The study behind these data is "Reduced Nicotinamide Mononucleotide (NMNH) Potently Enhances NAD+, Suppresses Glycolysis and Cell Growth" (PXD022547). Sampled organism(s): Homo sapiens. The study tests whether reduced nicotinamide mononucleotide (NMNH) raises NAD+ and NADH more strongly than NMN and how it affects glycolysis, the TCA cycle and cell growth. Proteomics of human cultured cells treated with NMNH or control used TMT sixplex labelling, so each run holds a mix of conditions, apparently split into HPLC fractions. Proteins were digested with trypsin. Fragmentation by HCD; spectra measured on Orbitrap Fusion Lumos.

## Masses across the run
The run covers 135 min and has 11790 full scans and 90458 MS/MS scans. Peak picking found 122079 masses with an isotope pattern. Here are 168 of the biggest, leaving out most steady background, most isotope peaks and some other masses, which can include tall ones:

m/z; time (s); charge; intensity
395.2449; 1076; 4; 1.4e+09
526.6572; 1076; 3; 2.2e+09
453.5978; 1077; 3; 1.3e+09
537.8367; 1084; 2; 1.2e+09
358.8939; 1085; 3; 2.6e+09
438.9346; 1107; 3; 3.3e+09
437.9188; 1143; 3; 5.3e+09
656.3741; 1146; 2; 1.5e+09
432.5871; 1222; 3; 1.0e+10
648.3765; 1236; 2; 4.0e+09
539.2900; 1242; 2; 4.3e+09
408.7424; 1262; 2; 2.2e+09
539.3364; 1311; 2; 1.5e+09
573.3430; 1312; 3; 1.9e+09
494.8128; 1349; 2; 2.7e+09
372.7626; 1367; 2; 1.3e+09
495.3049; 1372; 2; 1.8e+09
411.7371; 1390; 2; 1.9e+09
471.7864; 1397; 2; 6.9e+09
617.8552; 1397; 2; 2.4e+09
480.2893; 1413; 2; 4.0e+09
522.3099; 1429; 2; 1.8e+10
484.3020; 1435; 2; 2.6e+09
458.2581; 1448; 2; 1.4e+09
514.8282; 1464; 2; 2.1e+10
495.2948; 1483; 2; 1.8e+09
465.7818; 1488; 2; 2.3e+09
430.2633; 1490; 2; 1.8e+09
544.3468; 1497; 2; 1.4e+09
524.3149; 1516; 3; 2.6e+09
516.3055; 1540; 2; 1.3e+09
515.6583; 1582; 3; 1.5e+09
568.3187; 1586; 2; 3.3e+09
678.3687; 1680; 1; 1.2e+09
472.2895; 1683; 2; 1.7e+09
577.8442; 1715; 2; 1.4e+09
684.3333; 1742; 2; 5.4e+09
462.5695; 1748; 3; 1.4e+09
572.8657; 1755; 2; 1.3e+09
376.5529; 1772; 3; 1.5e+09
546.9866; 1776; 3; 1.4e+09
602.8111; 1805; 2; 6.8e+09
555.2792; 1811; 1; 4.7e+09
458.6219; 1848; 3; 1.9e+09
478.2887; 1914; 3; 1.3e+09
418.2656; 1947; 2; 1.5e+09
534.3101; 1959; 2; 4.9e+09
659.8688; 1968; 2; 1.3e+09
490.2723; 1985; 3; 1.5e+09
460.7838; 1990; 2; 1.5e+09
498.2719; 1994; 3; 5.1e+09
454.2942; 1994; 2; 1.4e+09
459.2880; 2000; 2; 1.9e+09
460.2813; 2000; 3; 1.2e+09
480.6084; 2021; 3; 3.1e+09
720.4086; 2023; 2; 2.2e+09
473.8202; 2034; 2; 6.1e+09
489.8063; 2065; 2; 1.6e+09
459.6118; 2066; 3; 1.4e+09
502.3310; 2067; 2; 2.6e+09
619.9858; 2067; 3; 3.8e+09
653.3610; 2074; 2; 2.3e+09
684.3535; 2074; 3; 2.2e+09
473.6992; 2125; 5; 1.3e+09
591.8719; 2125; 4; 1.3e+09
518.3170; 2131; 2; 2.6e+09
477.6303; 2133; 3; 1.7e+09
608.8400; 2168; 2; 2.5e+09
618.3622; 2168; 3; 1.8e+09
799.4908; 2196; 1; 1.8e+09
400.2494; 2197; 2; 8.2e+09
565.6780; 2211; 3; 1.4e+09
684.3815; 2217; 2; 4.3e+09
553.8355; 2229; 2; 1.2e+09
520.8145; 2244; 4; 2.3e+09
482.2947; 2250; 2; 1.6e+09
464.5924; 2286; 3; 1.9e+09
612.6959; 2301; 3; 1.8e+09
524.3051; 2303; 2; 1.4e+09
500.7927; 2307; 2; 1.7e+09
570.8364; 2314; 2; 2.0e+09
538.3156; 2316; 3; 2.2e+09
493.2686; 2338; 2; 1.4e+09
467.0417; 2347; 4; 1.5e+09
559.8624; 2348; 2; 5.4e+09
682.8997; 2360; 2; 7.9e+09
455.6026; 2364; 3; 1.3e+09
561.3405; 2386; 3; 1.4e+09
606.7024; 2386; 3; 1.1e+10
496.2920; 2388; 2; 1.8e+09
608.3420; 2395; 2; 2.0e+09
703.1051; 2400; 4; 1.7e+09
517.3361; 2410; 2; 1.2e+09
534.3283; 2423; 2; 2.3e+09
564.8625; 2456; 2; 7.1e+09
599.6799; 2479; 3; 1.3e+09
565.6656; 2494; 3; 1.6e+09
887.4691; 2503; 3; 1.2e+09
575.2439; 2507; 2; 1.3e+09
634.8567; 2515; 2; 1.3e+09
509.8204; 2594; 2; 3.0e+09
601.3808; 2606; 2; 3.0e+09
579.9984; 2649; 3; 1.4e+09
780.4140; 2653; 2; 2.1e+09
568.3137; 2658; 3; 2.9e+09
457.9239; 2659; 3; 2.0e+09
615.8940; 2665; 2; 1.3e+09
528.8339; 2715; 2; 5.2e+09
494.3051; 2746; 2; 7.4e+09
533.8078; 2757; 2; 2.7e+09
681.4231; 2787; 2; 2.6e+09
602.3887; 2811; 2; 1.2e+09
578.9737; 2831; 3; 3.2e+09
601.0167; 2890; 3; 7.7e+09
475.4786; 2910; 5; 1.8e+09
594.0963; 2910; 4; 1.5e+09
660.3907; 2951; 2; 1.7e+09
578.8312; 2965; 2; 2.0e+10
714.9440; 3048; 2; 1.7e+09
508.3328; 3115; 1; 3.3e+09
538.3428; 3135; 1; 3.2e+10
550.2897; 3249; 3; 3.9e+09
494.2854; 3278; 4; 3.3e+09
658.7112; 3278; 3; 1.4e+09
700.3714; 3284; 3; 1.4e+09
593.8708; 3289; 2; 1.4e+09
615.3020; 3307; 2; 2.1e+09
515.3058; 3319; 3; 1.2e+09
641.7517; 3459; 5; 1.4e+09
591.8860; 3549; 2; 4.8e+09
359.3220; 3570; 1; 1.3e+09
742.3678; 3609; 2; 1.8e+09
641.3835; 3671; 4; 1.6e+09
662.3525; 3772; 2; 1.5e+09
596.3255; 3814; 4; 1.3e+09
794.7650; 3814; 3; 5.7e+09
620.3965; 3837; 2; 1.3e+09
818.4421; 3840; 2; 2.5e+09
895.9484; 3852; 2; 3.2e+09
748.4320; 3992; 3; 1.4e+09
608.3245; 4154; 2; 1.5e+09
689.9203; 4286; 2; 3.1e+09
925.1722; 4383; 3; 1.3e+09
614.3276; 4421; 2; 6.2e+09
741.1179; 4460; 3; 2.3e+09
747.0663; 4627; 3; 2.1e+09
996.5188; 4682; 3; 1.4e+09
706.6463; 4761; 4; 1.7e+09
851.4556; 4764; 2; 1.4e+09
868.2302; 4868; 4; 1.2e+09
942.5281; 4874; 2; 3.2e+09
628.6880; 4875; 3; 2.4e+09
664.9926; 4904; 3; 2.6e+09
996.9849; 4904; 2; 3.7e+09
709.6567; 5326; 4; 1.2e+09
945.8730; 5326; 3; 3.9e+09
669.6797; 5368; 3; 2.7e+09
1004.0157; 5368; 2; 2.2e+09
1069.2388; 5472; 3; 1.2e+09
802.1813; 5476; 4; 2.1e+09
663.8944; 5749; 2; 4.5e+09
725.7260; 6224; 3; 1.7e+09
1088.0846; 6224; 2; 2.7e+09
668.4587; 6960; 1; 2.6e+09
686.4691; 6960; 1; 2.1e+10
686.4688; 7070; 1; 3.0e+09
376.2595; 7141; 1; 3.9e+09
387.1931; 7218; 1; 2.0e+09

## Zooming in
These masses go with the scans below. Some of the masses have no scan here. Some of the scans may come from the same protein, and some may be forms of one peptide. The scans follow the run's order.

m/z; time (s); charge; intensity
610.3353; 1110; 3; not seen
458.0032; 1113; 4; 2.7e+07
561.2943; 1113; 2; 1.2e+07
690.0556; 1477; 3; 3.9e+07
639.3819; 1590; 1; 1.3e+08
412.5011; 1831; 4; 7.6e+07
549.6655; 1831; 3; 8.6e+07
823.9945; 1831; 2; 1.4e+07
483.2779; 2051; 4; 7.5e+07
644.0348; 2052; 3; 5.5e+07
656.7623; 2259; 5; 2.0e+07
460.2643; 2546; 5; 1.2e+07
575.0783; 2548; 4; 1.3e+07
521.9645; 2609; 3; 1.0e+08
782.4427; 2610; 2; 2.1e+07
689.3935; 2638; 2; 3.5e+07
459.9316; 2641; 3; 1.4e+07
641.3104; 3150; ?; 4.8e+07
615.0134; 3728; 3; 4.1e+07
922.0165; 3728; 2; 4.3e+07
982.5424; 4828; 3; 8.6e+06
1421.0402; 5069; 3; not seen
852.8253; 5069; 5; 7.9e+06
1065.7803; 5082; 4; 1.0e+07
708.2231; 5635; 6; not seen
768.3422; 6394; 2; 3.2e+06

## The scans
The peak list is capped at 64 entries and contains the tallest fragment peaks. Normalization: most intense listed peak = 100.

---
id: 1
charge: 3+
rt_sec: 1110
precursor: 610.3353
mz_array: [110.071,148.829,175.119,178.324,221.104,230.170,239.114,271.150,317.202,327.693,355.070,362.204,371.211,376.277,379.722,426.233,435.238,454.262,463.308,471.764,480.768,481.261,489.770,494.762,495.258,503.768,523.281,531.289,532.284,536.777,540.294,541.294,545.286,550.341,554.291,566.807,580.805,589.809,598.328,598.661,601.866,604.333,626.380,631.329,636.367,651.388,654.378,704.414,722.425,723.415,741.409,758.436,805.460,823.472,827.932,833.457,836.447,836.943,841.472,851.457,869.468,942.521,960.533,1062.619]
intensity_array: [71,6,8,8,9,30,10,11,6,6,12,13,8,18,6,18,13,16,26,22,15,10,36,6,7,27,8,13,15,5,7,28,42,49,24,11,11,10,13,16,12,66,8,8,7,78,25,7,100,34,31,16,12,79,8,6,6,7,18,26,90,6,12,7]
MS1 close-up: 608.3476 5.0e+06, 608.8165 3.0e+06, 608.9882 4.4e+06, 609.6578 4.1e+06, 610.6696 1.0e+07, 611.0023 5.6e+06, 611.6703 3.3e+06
Annotated peaks: y5 = 722.43, b6 = 869.47, y6 = 823.47, y4 = 651.39, Imm-H = 110.07, precursor-H2O^3 = 604.33, y3 = 550.34, b8-H2O^2 = 545.29, b5 = 741.41, whole tag = 230.17, b3 = 541.29, b7^2 = 503.77, b6-H2O = 851.46, y2 = 463.31, b4 = 654.38, b8^2 = 554.29, y7-H2O^2 = 471.76, a6 = 841.47, b6-H2O^2 = 426.23, y1 = 376.28, b2 = 454.26, y7^2 = 480.77, b6^2 = 435.24, b5-H2O^2 = 362.20, y7 = 960.53, y6-H2O = 805.46, b3^2 = 271.15, b9-H2O^2 = 580.81, b9^2 = 589.81, internal-HT = 239.11, internal-HT-H2O = 221.10, b3-H2O = 523.28, b5^2 = 371.21, a4 = 626.38, b10-H2O^2 = 631.33, b4-H2O = 636.37, y5-H2O = 704.41, b7-NH3^2 = 495.26, b4^2 = 327.69, b7-H2O^2 = 494.76, b1 = 317.20, y7-H2O = 942.52
Candidate: [+229.1629]-SHSLSQHTATSSK[+229.1629]
Reliability: 0.99
Competing matches: nothing close
From: Nuclear pore complex protein Nup153 (NUP153, P49790)

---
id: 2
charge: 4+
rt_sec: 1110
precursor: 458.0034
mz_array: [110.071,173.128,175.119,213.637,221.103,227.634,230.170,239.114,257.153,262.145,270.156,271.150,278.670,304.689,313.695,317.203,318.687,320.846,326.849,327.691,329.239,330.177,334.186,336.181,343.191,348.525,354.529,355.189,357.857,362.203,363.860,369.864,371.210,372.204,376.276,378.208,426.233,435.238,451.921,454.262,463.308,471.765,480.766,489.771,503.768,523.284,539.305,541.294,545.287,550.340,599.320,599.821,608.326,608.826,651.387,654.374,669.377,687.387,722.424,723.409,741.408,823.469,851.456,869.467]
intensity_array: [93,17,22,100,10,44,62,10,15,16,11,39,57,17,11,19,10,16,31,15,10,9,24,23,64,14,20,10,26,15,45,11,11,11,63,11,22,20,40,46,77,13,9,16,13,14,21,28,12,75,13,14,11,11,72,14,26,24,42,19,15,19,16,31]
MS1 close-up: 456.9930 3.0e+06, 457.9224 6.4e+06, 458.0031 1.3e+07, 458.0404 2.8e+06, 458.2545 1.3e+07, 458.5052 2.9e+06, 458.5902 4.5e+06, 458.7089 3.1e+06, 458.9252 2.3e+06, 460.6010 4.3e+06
The same neutral mass as scan 1, at another charge and at about the same time. The peaks in common include scan 1's b7^2, y1, y2, y3, y4, y5, y6 and y7^2.
Annotated peaks: Imm-H = 110.07, y2 = 463.31, y3 = 550.34, y4 = 651.39, y1 = 376.28, whole tag = 230.17, b2 = 454.26, b2^2 = 227.63, y5 = 722.42, b3^2 = 271.15, b6 = 869.47, b3 = 541.29, b7^3 = 336.18, b6-H2O^2 = 426.23, b6^2 = 435.24, b1 = 317.20, y6 = 823.47, y7^3 = 320.85, b6-H2O = 851.46, b3-H2O^2 = 262.15, b4^2 = 327.69, b5 = 741.41, b5-H2O^2 = 362.20, b3-H2O = 523.28, b4 = 654.37, b7^2 = 503.77, y7-H2O^2 = 471.77, b8-H2O^2 = 545.29, b5^2 = 371.21, b8^3 = 369.86, internal-HT = 239.11, internal-HT-H2O = 221.10, b4-H2O^2 = 318.69, y7^2 = 480.77
Candidate: [+229.1629]-SHSLSQHTATSSK[+229.1629]
Reliability: 0.99
Competing matches: nothing close
From: Nuclear pore complex protein Nup153 (NUP153, P49790)

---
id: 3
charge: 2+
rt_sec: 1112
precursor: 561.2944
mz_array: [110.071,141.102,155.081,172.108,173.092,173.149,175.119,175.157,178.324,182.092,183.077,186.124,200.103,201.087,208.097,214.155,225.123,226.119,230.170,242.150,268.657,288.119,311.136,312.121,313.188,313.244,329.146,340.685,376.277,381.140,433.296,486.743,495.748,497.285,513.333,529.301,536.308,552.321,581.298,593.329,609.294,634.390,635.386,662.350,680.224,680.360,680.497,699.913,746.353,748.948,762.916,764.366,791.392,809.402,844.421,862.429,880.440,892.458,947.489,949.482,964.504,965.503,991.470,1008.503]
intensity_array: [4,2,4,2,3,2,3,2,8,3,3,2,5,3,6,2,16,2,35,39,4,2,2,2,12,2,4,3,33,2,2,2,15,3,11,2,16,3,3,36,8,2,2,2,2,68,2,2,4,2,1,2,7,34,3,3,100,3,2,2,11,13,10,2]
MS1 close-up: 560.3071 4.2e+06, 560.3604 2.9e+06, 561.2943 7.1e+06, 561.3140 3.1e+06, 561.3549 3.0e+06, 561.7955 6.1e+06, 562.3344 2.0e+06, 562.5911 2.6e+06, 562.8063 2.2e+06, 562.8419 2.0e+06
Annotated peaks: y6 = 880.44, y4 = 680.36, b2 = 242.15, y3 = 593.33, whole tag = 230.17, y5 = 809.40, y1 = 376.28, y2 = 536.31, b2-NH3 = 225.12, y7-H2O^2 = 495.75, b3 = 313.19, y7-NH3 = 991.47, y5-H2O = 791.39, internal-QA = 200.10, internal-QAE = 329.15, internal-AE-CO = 173.09, y6-H2O = 862.43, internal-AE-H2O = 183.08, y4^2 = 340.69, internal-AE = 201.09, a2 = 214.16, internal-QA-CO = 172.11, y4-H2O = 662.35, y7 = 1008.50, internal-QAE-H2O = 311.14, internal-AES = 288.12
Candidate: IQAESGC[+57.0215]K[+229.1629]
Reliability: 0.99
Competing matches: nothing close
From: Far upstream element-binding protein 3 (FUBP3, Q96I24)

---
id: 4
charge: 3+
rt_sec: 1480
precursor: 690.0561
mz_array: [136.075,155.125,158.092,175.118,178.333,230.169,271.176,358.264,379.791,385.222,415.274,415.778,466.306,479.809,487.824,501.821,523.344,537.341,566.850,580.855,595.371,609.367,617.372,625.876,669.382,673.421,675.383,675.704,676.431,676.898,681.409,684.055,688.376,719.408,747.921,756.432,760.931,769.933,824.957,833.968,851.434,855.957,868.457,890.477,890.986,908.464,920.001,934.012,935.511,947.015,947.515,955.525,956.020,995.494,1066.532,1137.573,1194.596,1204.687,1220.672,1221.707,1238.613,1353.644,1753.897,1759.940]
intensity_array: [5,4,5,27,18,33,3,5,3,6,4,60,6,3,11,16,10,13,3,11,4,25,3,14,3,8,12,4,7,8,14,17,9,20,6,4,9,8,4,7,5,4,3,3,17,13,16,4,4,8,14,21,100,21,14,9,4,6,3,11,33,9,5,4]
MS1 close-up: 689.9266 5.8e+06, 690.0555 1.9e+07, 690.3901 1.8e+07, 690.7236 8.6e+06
Annotated peaks: b3^2 = 415.78, whole tag = 230.17, y12 = 1238.61, y1 = 175.12, b8^2 = 609.37, y9 = 995.49, b10^2 = 719.41, precursor-H2O^3 = 684.06, b13^2 = 890.99, b5^2 = 501.82, y10 = 1066.53, b14^2 = 947.52, y8 = 908.46, b6^2 = 537.34, b7^2 = 580.86, y11 = 1137.57, y6 = 688.38, y13 = 1353.64, b11-H2O^2 = 760.93, b11^2 = 769.93, b12^2 = 833.97, y3-NH3 = 385.22, b4^2 = 466.31, y1-NH3 = 158.09, y7 = 851.43, b1 = 358.26, Imm-Y = 136.08, b12-H2O^2 = 824.96, y14^2 = 855.96, y2-NH3 = 271.18
Candidate: [+229.1629]-KK[+229.1629]DTAASGYGTQNIR
Reliability: 0.99
Competing matches: nothing close
From: Nitric oxide synthase-interacting protein (NOSIP, Q9Y314)

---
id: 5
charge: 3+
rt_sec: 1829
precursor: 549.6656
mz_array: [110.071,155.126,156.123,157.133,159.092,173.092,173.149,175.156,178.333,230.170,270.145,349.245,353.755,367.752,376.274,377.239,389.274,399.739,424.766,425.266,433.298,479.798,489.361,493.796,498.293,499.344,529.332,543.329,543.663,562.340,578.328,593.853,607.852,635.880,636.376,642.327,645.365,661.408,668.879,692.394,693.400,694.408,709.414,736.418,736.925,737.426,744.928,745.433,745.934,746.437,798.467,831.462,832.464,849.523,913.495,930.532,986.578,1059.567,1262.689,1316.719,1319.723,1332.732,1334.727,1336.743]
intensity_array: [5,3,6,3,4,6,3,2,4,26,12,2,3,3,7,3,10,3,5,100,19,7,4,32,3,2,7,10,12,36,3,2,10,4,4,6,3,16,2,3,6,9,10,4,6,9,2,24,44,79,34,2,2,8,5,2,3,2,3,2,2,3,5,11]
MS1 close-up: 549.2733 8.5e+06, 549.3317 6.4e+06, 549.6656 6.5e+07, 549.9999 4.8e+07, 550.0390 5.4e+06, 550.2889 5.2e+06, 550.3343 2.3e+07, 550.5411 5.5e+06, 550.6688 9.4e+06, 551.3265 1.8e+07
Annotated peaks: b3^2 = 425.27, y3 = 562.34, y5 = 798.47, b4^2 = 493.80, whole tag = 230.17, y2 = 433.30, y4 = 661.41, precursor-H2O^3 = 543.66, b5^2 = 543.33, b6^2 = 607.85, b3 = 849.52, y1 = 376.27, Imm-H = 110.07, y6 = 913.50, y7^2 = 635.88, b2^2 = 367.75, y5^2 = 399.74, b1 = 377.24, b4 = 986.58, a1 = 349.25
Candidate: [+229.1629]-FK[+229.1629]DHVEGK[+229.1629]
Reliability: 0.99
Competing matches: nothing close
From: Puromycin-sensitive aminopeptidase (NPEPPS, P55786)

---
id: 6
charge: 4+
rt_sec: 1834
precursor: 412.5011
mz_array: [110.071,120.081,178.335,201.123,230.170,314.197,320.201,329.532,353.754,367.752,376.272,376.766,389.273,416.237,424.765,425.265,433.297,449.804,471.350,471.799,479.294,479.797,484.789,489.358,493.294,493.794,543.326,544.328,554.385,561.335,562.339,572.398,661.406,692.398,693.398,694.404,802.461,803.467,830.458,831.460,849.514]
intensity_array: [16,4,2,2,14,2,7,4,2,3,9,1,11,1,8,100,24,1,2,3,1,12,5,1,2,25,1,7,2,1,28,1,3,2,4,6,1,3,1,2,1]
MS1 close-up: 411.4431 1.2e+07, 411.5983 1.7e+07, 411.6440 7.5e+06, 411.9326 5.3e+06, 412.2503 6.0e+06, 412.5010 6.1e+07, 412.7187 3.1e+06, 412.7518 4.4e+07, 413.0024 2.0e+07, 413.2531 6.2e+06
Same neutral mass as scan 5, at another charge and at about the same time. Recurring here: that scan's b3, b3^2, b4^2, b5^2, y1, y2, y3 and y4.
Annotated peaks: b3^2 = 425.27, y3 = 562.34, b4^2 = 493.79, y2 = 433.30, Imm-H = 110.07, whole tag = 230.17, y1 = 376.27, y3-H2O = 544.33, b4-H2O^2 = 484.79, b4^3 = 329.53, Imm-F = 120.08, y4 = 661.41, b2^2 = 367.75, b3 = 849.51, b5^2 = 543.33
Candidate: [+229.1629]-FK[+229.1629]DHVEGK[+229.1629]
Reliability: 0.99
Competing matches: nothing close
From: Puromycin-sensitive aminopeptidase (NPEPPS, P55786)

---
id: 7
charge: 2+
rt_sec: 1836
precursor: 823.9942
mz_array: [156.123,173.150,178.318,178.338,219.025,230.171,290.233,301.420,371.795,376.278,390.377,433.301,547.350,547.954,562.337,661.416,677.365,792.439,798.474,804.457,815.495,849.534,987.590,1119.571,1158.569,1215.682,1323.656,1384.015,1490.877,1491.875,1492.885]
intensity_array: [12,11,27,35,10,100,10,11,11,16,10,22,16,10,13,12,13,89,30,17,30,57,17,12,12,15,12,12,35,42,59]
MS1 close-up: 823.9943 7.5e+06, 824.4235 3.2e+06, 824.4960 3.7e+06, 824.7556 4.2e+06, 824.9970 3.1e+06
Same neutral mass as scan 5, at another charge and at about the same time. Recurring here: scan 5's b3, y1, y2, y3, y4 and y5.
Annotated peaks: whole tag = 230.17, b3 = 849.53, precursor-NH3^2 = 815.50, y5 = 798.47, y2 = 433.30, y1 = 376.28, y3 = 562.34, y4 = 661.42
Candidate: [+229.1629]-FK[+229.1629]DHVEGK[+229.1629]
Reliability: 0.99
Competing matches: nothing close
From: Puromycin-sensitive aminopeptidase (NPEPPS, P55786)

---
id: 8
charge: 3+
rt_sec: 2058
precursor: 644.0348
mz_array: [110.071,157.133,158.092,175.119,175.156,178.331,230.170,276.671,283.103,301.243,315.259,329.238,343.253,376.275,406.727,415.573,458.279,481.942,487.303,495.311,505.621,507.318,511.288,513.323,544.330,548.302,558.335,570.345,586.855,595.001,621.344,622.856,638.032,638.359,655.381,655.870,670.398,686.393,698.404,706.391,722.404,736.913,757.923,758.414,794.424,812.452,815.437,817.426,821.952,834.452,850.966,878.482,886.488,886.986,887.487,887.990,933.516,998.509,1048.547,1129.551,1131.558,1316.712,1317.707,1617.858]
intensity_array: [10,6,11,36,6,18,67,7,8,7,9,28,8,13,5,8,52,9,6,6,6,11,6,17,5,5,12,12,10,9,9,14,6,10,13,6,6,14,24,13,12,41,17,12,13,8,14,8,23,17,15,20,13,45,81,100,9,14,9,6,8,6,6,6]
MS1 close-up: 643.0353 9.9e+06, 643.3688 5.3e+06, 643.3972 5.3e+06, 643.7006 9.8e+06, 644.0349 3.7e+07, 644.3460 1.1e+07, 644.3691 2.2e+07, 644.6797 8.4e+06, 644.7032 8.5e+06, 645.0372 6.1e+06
Annotated peaks: whole tag = 230.17, b2 = 458.28, y10^2 = 736.91, y1 = 175.12, b10^2 = 821.95, b9^2 = 757.92, b6^2 = 622.86, y6 = 686.39, y7 = 815.44, y11^2 = 794.42, y9^2 = 655.38, b8^2 = 722.40, y5 = 558.34, y1-NH3 = 158.09, y8^2 = 586.86, Imm-H = 110.07, precursor-NH3^3 = 638.36, a1 = 315.26, b3 = 621.34, b1 = 343.25, precursor-H2O^3 = 638.03, y4 = 487.30
Candidate: [+229.1629]-LDYHK[+229.1629]EQAAQLR
Reliability: 0.99
Competing matches: nothing close
From: Replication factor C subunit 3 (RFC3, P40938)

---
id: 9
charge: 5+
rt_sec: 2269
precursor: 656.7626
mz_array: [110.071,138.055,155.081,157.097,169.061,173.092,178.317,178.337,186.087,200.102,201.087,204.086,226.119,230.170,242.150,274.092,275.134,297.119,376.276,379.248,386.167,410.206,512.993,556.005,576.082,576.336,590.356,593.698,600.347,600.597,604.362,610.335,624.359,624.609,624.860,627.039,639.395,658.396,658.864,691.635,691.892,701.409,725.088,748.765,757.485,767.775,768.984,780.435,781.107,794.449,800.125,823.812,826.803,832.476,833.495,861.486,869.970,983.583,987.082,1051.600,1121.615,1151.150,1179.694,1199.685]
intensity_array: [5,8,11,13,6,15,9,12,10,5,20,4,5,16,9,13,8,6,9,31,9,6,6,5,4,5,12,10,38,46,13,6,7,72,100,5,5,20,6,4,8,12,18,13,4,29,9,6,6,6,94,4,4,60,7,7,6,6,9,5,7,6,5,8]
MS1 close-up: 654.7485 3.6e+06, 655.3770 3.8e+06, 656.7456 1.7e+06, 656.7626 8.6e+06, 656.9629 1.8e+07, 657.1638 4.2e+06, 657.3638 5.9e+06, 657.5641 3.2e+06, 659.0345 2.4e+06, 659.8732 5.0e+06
Annotated peaks: y18^3 = 800.13, y19^3 = 832.48, y4^2 = 379.25, y17^3 = 767.78, y13^3 = 658.40, b2 = 201.09, y15^3 = 725.09, whole tag = 230.17, a2 = 173.09, y16^3 = 748.77, y8^2 = 590.36, y14^3 = 701.41, internal-PG = 155.08, y11^3 = 593.70, internal-GQ = 186.09, internal-QL = 242.15, y13^2 = 987.08, y9^2 = 768.98, y1 = 376.28, b4 = 386.17, y18^2 = 1199.69, y20^3 = 861.49, y6 = 983.58, y9^3 = 512.99, y17^2 = 1151.15, Imm-H = 110.07, y8 = 1179.69, internal-QA = 200.10, internal-PQ = 226.12, y10^3 = 556.01, y14^2 = 1051.60, y12^3 = 639.40, y4 = 757.49
Candidate: AEGQLQASPPGAAEGHLEK[+229.1629]PVPEPQRK[+229.1629]
Reliability: 0.99
Competing matches: nothing close
From: Isoform 2 of NADH dehydrogenase [ubiquinone] flavoprotein 3, mitochondrial (NDUFV3, P56181-2)

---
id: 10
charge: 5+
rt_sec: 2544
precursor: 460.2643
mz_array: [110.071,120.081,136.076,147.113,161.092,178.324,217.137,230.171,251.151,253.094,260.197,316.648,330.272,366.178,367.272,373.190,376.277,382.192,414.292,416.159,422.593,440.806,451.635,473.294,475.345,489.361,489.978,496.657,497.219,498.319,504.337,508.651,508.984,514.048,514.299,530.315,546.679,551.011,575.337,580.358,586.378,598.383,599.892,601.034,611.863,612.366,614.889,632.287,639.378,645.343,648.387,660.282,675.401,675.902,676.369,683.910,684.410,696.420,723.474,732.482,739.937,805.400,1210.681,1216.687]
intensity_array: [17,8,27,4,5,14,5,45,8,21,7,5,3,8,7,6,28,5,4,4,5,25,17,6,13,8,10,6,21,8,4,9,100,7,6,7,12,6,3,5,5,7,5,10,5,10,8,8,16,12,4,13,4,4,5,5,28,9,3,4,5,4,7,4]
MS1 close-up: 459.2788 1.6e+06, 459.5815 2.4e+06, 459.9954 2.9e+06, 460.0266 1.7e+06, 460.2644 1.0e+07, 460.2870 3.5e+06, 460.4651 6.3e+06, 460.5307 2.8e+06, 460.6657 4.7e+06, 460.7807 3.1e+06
Annotated peaks: y7^3 = 508.98, whole tag = 230.17, y1 = 376.28, Imm-Y = 136.08, y3^2 = 440.81, b4 = 497.22, internal-HD = 253.09, y5^3 = 451.64, Imm-H = 110.07, y10^3 = 639.38, b5 = 660.28, y8^3 = 546.68, internal-GDK[+229.1629]D = 645.34, y6^3 = 489.98, y9^3 = 601.03, Imm-F = 120.08, internal-LHD = 366.18, internal-LH = 251.15, a5 = 632.29, y4^2 = 498.32, y2^2 = 367.27, internal-GDK[+229.1629] = 530.32, internal-DK[+229.1629] = 473.29, a2 = 217.14, b3 = 382.19, internal-HDY = 416.16
Candidate: MLHDYIGDK[+229.1629]DFK[+229.1629]K[+229.1629]
Reliability: 0.99
Competing matches: nothing close
From: Puromycin-sensitive aminopeptidase (NPEPPS, P55786) (or a close relative)

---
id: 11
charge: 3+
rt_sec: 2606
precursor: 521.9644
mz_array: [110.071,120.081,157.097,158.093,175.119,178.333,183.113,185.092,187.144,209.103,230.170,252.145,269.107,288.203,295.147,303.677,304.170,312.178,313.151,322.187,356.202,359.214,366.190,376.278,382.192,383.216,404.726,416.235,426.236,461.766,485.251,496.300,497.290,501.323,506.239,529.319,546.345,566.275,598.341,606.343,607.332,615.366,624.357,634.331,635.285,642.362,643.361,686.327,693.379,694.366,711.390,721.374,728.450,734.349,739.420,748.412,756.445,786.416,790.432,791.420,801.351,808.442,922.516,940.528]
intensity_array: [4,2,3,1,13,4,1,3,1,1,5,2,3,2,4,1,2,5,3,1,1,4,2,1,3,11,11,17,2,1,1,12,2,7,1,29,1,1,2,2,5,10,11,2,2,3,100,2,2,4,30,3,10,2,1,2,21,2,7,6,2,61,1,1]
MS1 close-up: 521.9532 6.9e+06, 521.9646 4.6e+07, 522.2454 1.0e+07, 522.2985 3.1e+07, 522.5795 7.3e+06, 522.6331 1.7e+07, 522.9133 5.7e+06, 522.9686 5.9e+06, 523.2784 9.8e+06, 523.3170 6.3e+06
Annotated peaks: b4 = 643.36, y7 = 808.44, y6 = 711.39, b3 = 529.32, b5 = 756.45, b2 = 416.24, y1 = 175.12, y4 = 496.30, y3 = 383.22, y7^2 = 404.73, y5 = 624.36, a4 = 615.37, a5 = 728.45, y7-H2O = 790.43, a3 = 501.32, y7-NH3 = 791.42, y5-NH3 = 607.33, y2 = 312.18, whole tag = 230.17, b1 = 359.21, Imm-H = 110.07, y6-NH3 = 694.37, internal-PSQ = 313.15, internal-PS-CO = 157.10, internal-PS = 185.09, internal-PSQLAH = 634.33, y3-NH3 = 366.19, y6-H2O = 693.38, y5-NH3^2 = 304.17, internal-LPSQ = 426.24, internal-AH = 209.10, b7 = 940.53, y1-NH3 = 158.09, y6^2 = 356.20, internal-LAH = 322.19, b5-NH3 = 739.42, b7-H2O = 922.52
Candidate: [+229.1629]-EGLNLPSQLAHR
Reliability: 0.99
Competing matches: nothing close
From: Replication factor C subunit 3 (RFC3, P40938)

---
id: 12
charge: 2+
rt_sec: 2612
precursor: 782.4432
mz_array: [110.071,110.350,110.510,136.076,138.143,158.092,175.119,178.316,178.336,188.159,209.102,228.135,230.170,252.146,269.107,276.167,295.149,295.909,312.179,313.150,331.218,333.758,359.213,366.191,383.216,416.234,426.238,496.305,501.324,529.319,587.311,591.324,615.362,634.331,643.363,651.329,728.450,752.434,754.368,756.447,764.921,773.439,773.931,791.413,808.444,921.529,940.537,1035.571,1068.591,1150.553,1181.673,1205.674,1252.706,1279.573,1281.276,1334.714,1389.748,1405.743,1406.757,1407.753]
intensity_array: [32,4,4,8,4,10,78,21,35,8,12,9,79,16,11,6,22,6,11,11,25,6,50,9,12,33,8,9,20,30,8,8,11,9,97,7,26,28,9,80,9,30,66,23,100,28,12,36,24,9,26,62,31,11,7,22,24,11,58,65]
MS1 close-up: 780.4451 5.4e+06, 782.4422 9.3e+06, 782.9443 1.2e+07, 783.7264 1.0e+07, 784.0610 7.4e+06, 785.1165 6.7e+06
The same neutral mass as scan 11, at another charge and at about the same time. The peaks in common include that scan's b4, b5, b7, y1, y2, y3, y4 and y7.
Annotated peaks: y7 = 808.44, b4 = 643.36, b5 = 756.45, whole tag = 230.17, y1 = 175.12, precursor-NH3^2 = 773.93, y11 = 1205.67, b1 = 359.21, y9 = 1035.57, b2 = 416.23, Imm-H = 110.07, b10 = 1252.71, precursor-H2O^2 = 773.44, b3 = 529.32, y8 = 921.53, a5 = 728.45, b9 = 1181.67, a1 = 331.22, b8 = 1068.59, y7-NH3 = 791.41, y2-NH3 = 295.15, a3 = 501.32, b7 = 940.54, internal-AH = 209.10, y3 = 383.22, y2 = 312.18, internal-PSQ = 313.15, y1-NH3 = 158.09, internal-PSQLAH = 634.33, internal-LN = 228.14, y4 = 496.31, y3-NH3 = 366.19, internal-LPSQ = 426.24
Candidate: [+229.1629]-EGLNLPSQLAHR
Reliability: 0.99
Competing matches: nothing close
From: Replication factor C subunit 3 (RFC3, P40938)

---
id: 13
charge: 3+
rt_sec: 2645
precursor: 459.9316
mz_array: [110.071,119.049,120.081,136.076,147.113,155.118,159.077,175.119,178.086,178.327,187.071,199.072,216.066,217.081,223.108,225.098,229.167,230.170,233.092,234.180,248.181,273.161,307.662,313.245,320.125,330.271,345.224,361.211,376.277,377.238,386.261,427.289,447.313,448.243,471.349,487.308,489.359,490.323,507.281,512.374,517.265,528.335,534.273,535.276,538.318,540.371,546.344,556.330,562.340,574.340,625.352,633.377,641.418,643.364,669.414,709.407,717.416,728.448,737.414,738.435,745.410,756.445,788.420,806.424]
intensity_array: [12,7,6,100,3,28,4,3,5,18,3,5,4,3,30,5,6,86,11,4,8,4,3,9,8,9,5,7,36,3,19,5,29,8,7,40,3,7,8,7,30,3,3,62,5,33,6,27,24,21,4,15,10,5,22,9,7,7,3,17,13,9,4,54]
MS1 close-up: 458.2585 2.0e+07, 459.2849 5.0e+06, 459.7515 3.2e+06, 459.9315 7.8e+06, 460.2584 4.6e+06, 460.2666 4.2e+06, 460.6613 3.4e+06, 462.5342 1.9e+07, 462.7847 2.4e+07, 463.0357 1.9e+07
Annotated peaks: whole tag = 230.17, b3 = 535.28, y1 = 376.28, b3-H2O = 517.27, y2 = 447.31, y3 = 562.34, y4 = 633.38, b5 = 745.41, a3 = 507.28, b2 = 448.24, y5-H2O = 728.45, b1 = 361.21, a5 = 717.42, y3-NH3^2 = 273.16
Candidate: [+229.1629]-MSSPLADAK[+229.1629]
Reliability: 0.99
Competing matches: nothing close
From: Nuclear pore complex protein Nup153 (NUP153, P49790)

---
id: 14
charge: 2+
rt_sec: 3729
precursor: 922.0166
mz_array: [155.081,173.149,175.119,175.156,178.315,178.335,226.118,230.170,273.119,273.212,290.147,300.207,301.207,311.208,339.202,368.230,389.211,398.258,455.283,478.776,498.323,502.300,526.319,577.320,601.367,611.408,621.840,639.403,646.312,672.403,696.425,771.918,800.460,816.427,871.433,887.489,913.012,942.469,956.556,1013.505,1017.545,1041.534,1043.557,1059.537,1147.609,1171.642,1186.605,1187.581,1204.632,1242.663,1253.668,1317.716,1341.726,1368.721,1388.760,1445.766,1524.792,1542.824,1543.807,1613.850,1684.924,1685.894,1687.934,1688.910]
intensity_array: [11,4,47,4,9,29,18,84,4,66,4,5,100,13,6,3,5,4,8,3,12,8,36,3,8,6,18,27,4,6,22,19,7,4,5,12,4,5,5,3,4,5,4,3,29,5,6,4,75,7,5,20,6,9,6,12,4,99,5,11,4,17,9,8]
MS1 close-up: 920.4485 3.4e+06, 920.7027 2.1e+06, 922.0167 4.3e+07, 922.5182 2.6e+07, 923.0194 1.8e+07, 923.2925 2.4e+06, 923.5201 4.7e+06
Annotated peaks: b1 = 301.21, y15 = 1542.82, whole tag = 230.17, y11 = 1204.63, a1 = 273.21, y1 = 175.12, b4 = 526.32, y10 = 1147.61, b5 = 639.40, b6 = 696.43, y12 = 1317.72, y15^2 = 771.92, internal-PGA = 226.12, a4 = 498.32, y8 = 887.49, y14 = 1445.77, internal-PG = 155.08, y4 = 502.30, y5 = 601.37, b3 = 455.28, y7 = 800.46, b11 = 1242.66, y6 = 672.40, b12 = 1341.73, y13 = 1388.76, internal-PGAI = 339.20, y11-H2O = 1186.61, a5 = 611.41, b10 = 1171.64, b8 = 956.56, y3 = 389.21, precursor-H2O^2 = 913.01, y2-NH3 = 273.12, b9 = 1043.56, b2 = 398.26, y15-H2O = 1524.79, y2 = 290.15
Candidate: [+229.1629]-APGAIGPYSQAVLVDR
Reliability: 0.99
Competing matches: nothing close
From: 2-iminobutanoate/2-iminopropanoate deaminase (RIDA, P52758)

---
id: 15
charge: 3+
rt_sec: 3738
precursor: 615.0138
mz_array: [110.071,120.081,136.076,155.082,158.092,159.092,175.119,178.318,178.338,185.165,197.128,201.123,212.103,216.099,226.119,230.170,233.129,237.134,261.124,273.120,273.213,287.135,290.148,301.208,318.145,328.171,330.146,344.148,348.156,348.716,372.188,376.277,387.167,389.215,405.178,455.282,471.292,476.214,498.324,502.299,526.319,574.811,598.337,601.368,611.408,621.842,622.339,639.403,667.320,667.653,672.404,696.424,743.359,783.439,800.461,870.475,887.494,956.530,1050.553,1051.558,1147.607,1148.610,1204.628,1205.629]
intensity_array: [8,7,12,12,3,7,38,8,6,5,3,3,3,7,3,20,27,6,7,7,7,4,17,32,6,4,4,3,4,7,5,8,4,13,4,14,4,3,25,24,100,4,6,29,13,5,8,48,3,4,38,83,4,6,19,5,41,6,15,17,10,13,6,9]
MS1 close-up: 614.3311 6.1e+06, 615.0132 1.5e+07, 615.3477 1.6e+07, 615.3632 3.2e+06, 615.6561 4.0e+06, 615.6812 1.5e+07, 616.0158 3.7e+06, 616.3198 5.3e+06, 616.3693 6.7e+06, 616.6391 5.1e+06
Same neutral mass as scan 14, at another charge and at about the same time. Recurring here: scan 14's y3, y4, y5, y6, y7, y8, y10 and y11.
Annotated peaks: b4 = 526.32, b6 = 696.42, b5 = 639.40, y8 = 887.49, y6 = 672.40, y1 = 175.12, b1 = 301.21, y5 = 601.37, internal-PY-CO = 233.13, a4 = 498.32, y4 = 502.30, whole tag = 230.17, y7 = 800.46, y9 isotope = 1051.56, y2 = 290.15, y9 = 1050.55, b3 = 455.28, a5 = 611.41, y10 isotope = 1148.61, y3 = 389.22, internal-PG = 155.08, Imm-Y = 136.08, y10 = 1147.61, internal-SQ = 216.10, internal-PY = 261.12, a1 = 273.21, y2-NH3 = 273.12, y7-NH3 = 783.44, y11 = 1204.63, internal-GPY = 318.15, y8-NH3 = 870.48, y3-NH3 = 372.19, internal-SQA = 287.14, internal-PYS = 348.16, internal-PYS-H2O = 330.15, internal-GPYS = 405.18, internal-PYSQ = 476.21, internal-PGA = 226.12, y1-NH3 = 158.09
Candidate: [+229.1629]-APGAIGPYSQAVLVDR
Reliability: 0.99
Competing matches: nothing close
From: 2-iminobutanoate/2-iminopropanoate deaminase (RIDA, P52758)

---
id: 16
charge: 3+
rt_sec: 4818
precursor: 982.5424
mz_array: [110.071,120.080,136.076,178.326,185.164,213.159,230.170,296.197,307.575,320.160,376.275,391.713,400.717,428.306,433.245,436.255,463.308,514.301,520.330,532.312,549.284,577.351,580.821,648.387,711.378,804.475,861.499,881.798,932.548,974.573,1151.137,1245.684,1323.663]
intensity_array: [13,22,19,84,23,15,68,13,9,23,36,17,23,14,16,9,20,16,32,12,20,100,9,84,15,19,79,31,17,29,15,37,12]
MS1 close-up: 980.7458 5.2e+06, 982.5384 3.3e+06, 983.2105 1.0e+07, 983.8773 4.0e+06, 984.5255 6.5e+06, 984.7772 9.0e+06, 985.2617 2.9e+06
Annotated peaks: y4 = 577.35, y5 = 648.39, y8 = 861.50, whole tag = 230.17, b11 = 1245.68, y1 = 376.28, y3 = 520.33, y9 = 974.57, a2 = 185.16, internal-TFA = 320.16, Imm-F = 120.08, y2 = 463.31, y7 = 804.48, internal-LTFA = 433.25, b5-H2O = 514.30, b2 = 213.16, b3-H2O = 296.20, b5 = 532.31
Candidate: VLTFALSEEVRPQDTVSVIGGVAGGSK[+229.1629]
Reliability: 0.90
Competing matches: nothing close
From: Puromycin-sensitive aminopeptidase (NPEPPS, P55786)

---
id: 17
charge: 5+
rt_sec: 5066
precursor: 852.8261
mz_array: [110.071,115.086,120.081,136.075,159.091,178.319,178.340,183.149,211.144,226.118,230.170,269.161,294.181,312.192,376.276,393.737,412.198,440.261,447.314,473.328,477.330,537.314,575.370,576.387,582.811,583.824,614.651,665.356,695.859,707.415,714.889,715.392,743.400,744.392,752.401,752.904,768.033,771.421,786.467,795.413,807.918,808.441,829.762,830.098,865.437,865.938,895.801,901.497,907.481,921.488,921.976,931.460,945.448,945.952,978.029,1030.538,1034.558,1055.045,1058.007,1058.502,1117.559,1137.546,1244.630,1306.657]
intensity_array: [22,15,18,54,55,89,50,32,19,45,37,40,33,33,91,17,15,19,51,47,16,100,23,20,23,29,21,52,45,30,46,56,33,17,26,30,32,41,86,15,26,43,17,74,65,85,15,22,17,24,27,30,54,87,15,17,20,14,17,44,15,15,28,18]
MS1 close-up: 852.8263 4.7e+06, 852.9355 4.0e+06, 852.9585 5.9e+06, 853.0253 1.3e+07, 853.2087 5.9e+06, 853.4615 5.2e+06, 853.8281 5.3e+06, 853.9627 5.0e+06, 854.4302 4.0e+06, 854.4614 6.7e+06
Annotated peaks: y1 = 376.28, b13^2 isotope = 945.95, y5 = 786.47, b12^2 isotope = 865.94, b12^2 = 865.44, b9^2 isotope = 715.39, Imm-W = 159.09, Imm-Y = 136.08, b13^2 = 945.45, b8^2 = 665.36, y2 = 447.31, b9^2 = 714.89, whole tag = 230.17, b10^2 = 743.40, internal-PIT = 312.19, internal-PIT-H2O = 294.18, b7^2 = 583.82, b11^2 = 807.92, y3 = 575.37, y6 = 901.50, Imm-F = 120.08, b15^2 = 1058.01, y5^2 = 393.74, y7 = 1030.54, internal-PQW = 412.20, y8 = 1117.56
Candidate: [+229.1629]-K[+229.1629]FC[+57.0215]AGGSYVGEDC[+57.0215]PQWMVPITISTSEDPNQAK[+229.1629]
Reliability: 0.90
Competing matches: nothing close
From: Puromycin-sensitive aminopeptidase (NPEPPS, P55786)

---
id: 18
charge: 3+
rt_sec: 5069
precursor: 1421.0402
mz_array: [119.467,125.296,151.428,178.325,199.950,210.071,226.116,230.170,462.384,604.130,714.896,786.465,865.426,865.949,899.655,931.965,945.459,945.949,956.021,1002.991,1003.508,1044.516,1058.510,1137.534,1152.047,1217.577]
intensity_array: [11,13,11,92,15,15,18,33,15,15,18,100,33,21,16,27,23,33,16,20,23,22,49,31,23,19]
Annotated peaks: y5 = 786.47, whole tag = 230.17, b12^2 = 865.43, b13^2 = 945.46, b9^2 = 714.90
Candidate: [+229.1629]-K[+229.1629]FC[+57.0215]AGGSYVGEDC[+57.0215]PQWMVPITISTSEDPNQAK[+229.1629] with an M+1 precursor
Reliability: 0.60
Competing matches: nothing close
From: Puromycin-sensitive aminopeptidase (NPEPPS, P55786), if the peptide is right

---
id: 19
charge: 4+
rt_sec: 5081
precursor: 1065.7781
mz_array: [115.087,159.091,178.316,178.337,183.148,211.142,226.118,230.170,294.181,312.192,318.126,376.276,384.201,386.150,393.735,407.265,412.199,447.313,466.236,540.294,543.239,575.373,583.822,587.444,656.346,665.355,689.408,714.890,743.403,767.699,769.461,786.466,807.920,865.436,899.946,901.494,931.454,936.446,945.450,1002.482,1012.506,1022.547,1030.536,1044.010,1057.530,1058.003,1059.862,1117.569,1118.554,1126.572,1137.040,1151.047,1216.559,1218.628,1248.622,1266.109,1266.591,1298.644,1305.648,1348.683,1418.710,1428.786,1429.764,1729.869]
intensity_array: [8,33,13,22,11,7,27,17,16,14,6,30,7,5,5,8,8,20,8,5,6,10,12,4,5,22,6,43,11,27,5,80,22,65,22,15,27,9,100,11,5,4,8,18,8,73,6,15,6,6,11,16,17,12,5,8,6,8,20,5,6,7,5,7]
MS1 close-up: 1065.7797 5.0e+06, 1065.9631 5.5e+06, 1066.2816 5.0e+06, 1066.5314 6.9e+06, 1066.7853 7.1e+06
The same neutral mass as scan 17, at another charge and at about the same time. Recurring here: that scan's y1, y2, y3, y5, y5^2, y6, y7 and y8.
Annotated peaks: b13^2 = 945.45, y5 = 786.47, b15^2 = 1058.00, b12^2 = 865.44, b9^2 = 714.89, Imm-W = 159.09, y1 = 376.28, internal-PQ = 226.12, b11^2 = 807.92, b8^2 = 665.36, y10 = 1305.65, y2 = 447.31, whole tag = 230.17, b17^2 = 1216.56, internal-PIT-H2O = 294.18, b16^2 = 1151.05, y8 = 1117.57, y6 = 901.49, internal-PIT = 312.19, y9 = 1218.63, b7^2 = 583.82, b10^2 = 743.40, internal-PI-CO = 183.15, y3 = 575.37, b13-H2O^2 = 936.45, internal-PQW = 412.20, b18^2 = 1266.11, y7 = 1030.54, b12 = 1729.87, b9 = 1428.79, internal-PI = 211.14, y4 = 689.41, internal-WM = 318.13, internal-PQWM = 543.24, y5^2 = 393.74, internal-C[+57.0215]PQ = 386.15, b8-H2O^2 = 656.35
Candidate: [+229.1629]-K[+229.1629]FC[+57.0215]AGGSYVGEDC[+57.0215]PQWMVPITISTSEDPNQAK[+229.1629]
Reliability: 0.99
Competing matches: nothing close
From: Puromycin-sensitive aminopeptidase (NPEPPS, P55786)

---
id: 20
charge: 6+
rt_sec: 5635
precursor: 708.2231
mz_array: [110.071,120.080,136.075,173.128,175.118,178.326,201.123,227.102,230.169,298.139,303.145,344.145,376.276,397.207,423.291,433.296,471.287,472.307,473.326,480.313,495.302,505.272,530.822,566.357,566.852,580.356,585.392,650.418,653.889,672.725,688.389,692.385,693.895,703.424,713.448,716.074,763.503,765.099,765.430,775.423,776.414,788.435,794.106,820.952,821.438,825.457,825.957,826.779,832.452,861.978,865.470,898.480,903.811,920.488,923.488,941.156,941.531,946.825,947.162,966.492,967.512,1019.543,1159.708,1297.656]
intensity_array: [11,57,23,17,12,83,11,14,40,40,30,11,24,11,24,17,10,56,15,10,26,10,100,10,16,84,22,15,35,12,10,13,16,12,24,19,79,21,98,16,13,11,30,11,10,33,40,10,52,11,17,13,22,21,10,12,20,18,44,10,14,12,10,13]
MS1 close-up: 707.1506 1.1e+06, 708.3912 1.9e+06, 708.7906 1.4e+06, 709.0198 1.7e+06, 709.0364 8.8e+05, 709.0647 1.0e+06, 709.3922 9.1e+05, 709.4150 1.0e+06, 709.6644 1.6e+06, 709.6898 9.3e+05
Annotated peaks: no ion series assigned
Candidate: no confident match

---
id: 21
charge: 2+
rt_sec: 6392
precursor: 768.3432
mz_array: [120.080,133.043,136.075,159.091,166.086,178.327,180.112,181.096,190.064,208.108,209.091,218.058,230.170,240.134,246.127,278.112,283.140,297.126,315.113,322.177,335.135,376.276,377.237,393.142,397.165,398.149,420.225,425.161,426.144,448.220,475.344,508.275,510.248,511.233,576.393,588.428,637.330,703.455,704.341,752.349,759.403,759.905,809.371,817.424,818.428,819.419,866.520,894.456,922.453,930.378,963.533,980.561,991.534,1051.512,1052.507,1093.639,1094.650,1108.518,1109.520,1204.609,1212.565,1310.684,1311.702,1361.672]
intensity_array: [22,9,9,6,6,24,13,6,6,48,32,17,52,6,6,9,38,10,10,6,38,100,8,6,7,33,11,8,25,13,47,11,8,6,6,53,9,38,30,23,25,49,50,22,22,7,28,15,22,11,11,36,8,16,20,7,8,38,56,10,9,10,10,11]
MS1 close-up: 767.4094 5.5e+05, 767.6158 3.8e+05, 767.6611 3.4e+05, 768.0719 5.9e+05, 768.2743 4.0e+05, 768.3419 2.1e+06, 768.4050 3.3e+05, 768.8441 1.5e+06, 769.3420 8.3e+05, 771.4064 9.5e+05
Annotated peaks: whole tag = 230.17, b5 = 809.37, b8 = 1108.52, b4 = 752.35, Imm-F = 120.08, b6 = 922.45, a6 = 894.46, b2 = 508.28, y2 = 297.13, b1 = 377.24, y1 = 166.09
Candidate: [+229.1629]-FMEDGLEGMMF
Reliability: 0.99
Competing matches: nothing close
From: Replication factor C subunit 3 (RFC3, P40938)

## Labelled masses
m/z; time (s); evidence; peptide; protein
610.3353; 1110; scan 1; [+229.1629]-SHSLSQHTATSSK[+229.1629]; NUP153
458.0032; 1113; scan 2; [+229.1629]-SHSLSQHTATSSK[+229.1629]; NUP153
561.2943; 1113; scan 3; IQAESGC[+57.0215]K[+229.1629]; FUBP3
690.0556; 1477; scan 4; [+229.1629]-KK[+229.1629]DTAASGYGTQNIR; NOSIP
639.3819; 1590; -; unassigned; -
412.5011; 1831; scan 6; [+229.1629]-FK[+229.1629]DHVEGK[+229.1629]; NPEPPS
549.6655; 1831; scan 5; [+229.1629]-FK[+229.1629]DHVEGK[+229.1629]; NPEPPS
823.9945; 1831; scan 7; [+229.1629]-FK[+229.1629]DHVEGK[+229.1629]; NPEPPS
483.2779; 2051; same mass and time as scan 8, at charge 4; [+229.1629]-LDYHK[+229.1629]EQAAQLR; RFC3
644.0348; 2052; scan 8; [+229.1629]-LDYHK[+229.1629]EQAAQLR; RFC3
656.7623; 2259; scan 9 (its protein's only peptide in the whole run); AEGQLQASPPGAAEGHLEK[+229.1629]PVPEPQRK[+229.1629]; NDUFV3 (rests on one peptide)
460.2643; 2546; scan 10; MLHDYIGDK[+229.1629]DFK[+229.1629]K[+229.1629]; NPEPPS (or a close relative)
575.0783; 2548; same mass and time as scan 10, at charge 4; MLHDYIGDK[+229.1629]DFK[+229.1629]K[+229.1629]; NPEPPS (or a close relative)
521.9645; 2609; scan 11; [+229.1629]-EGLNLPSQLAHR; RFC3
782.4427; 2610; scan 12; [+229.1629]-EGLNLPSQLAHR; RFC3
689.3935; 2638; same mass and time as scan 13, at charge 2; [+229.1629]-MSSPLADAK[+229.1629]; NUP153
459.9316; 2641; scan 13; [+229.1629]-MSSPLADAK[+229.1629]; NUP153
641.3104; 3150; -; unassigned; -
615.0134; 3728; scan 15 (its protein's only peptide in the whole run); [+229.1629]-APGAIGPYSQAVLVDR; RIDA (rests on one peptide)
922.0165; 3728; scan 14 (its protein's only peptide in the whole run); [+229.1629]-APGAIGPYSQAVLVDR; RIDA (rests on one peptide)
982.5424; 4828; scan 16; VLTFALSEEVRPQDTVSVIGGVAGGSK[+229.1629]; NPEPPS
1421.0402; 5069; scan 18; [+229.1629]-K[+229.1629]FC[+57.0215]AGGSYVGEDC[+57.0215]PQWMVPITISTSEDPNQAK[+229.1629] with an M+1 precursor (uncertain); NPEPPS, if the peptide is right
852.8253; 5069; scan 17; [+229.1629]-K[+229.1629]FC[+57.0215]AGGSYVGEDC[+57.0215]PQWMVPITISTSEDPNQAK[+229.1629]; NPEPPS
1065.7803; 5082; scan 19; [+229.1629]-K[+229.1629]FC[+57.0215]AGGSYVGEDC[+57.0215]PQWMVPITISTSEDPNQAK[+229.1629]; NPEPPS
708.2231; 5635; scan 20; unassigned; -
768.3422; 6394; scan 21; [+229.1629]-FMEDGLEGMMF; RFC3

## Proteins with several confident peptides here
- Scans 1, 2 and 13: 2 peptides of Nuclear pore complex protein Nup153 (NUP153, P49790). These scans cover residues 215-227 and 318-326 of its 1475 residues.
- Scans 5, 6, 7, 10, 16, 17 and 19: 4 peptides of Puromycin-sensitive aminopeptidase (NPEPPS, P55786). These scans cover residues 447-459, 525-556, 729-736 and 795-821 of its 919 residues. 1 of the peptides could also come from a close relative. Scan 18 may belong here too.
- Scans 8, 11, 12 and 21: 3 peptides of Replication factor C subunit 3 (RFC3, P40938). These scans cover residues 16-27, 203-214 and 346-356 of its 356 residues.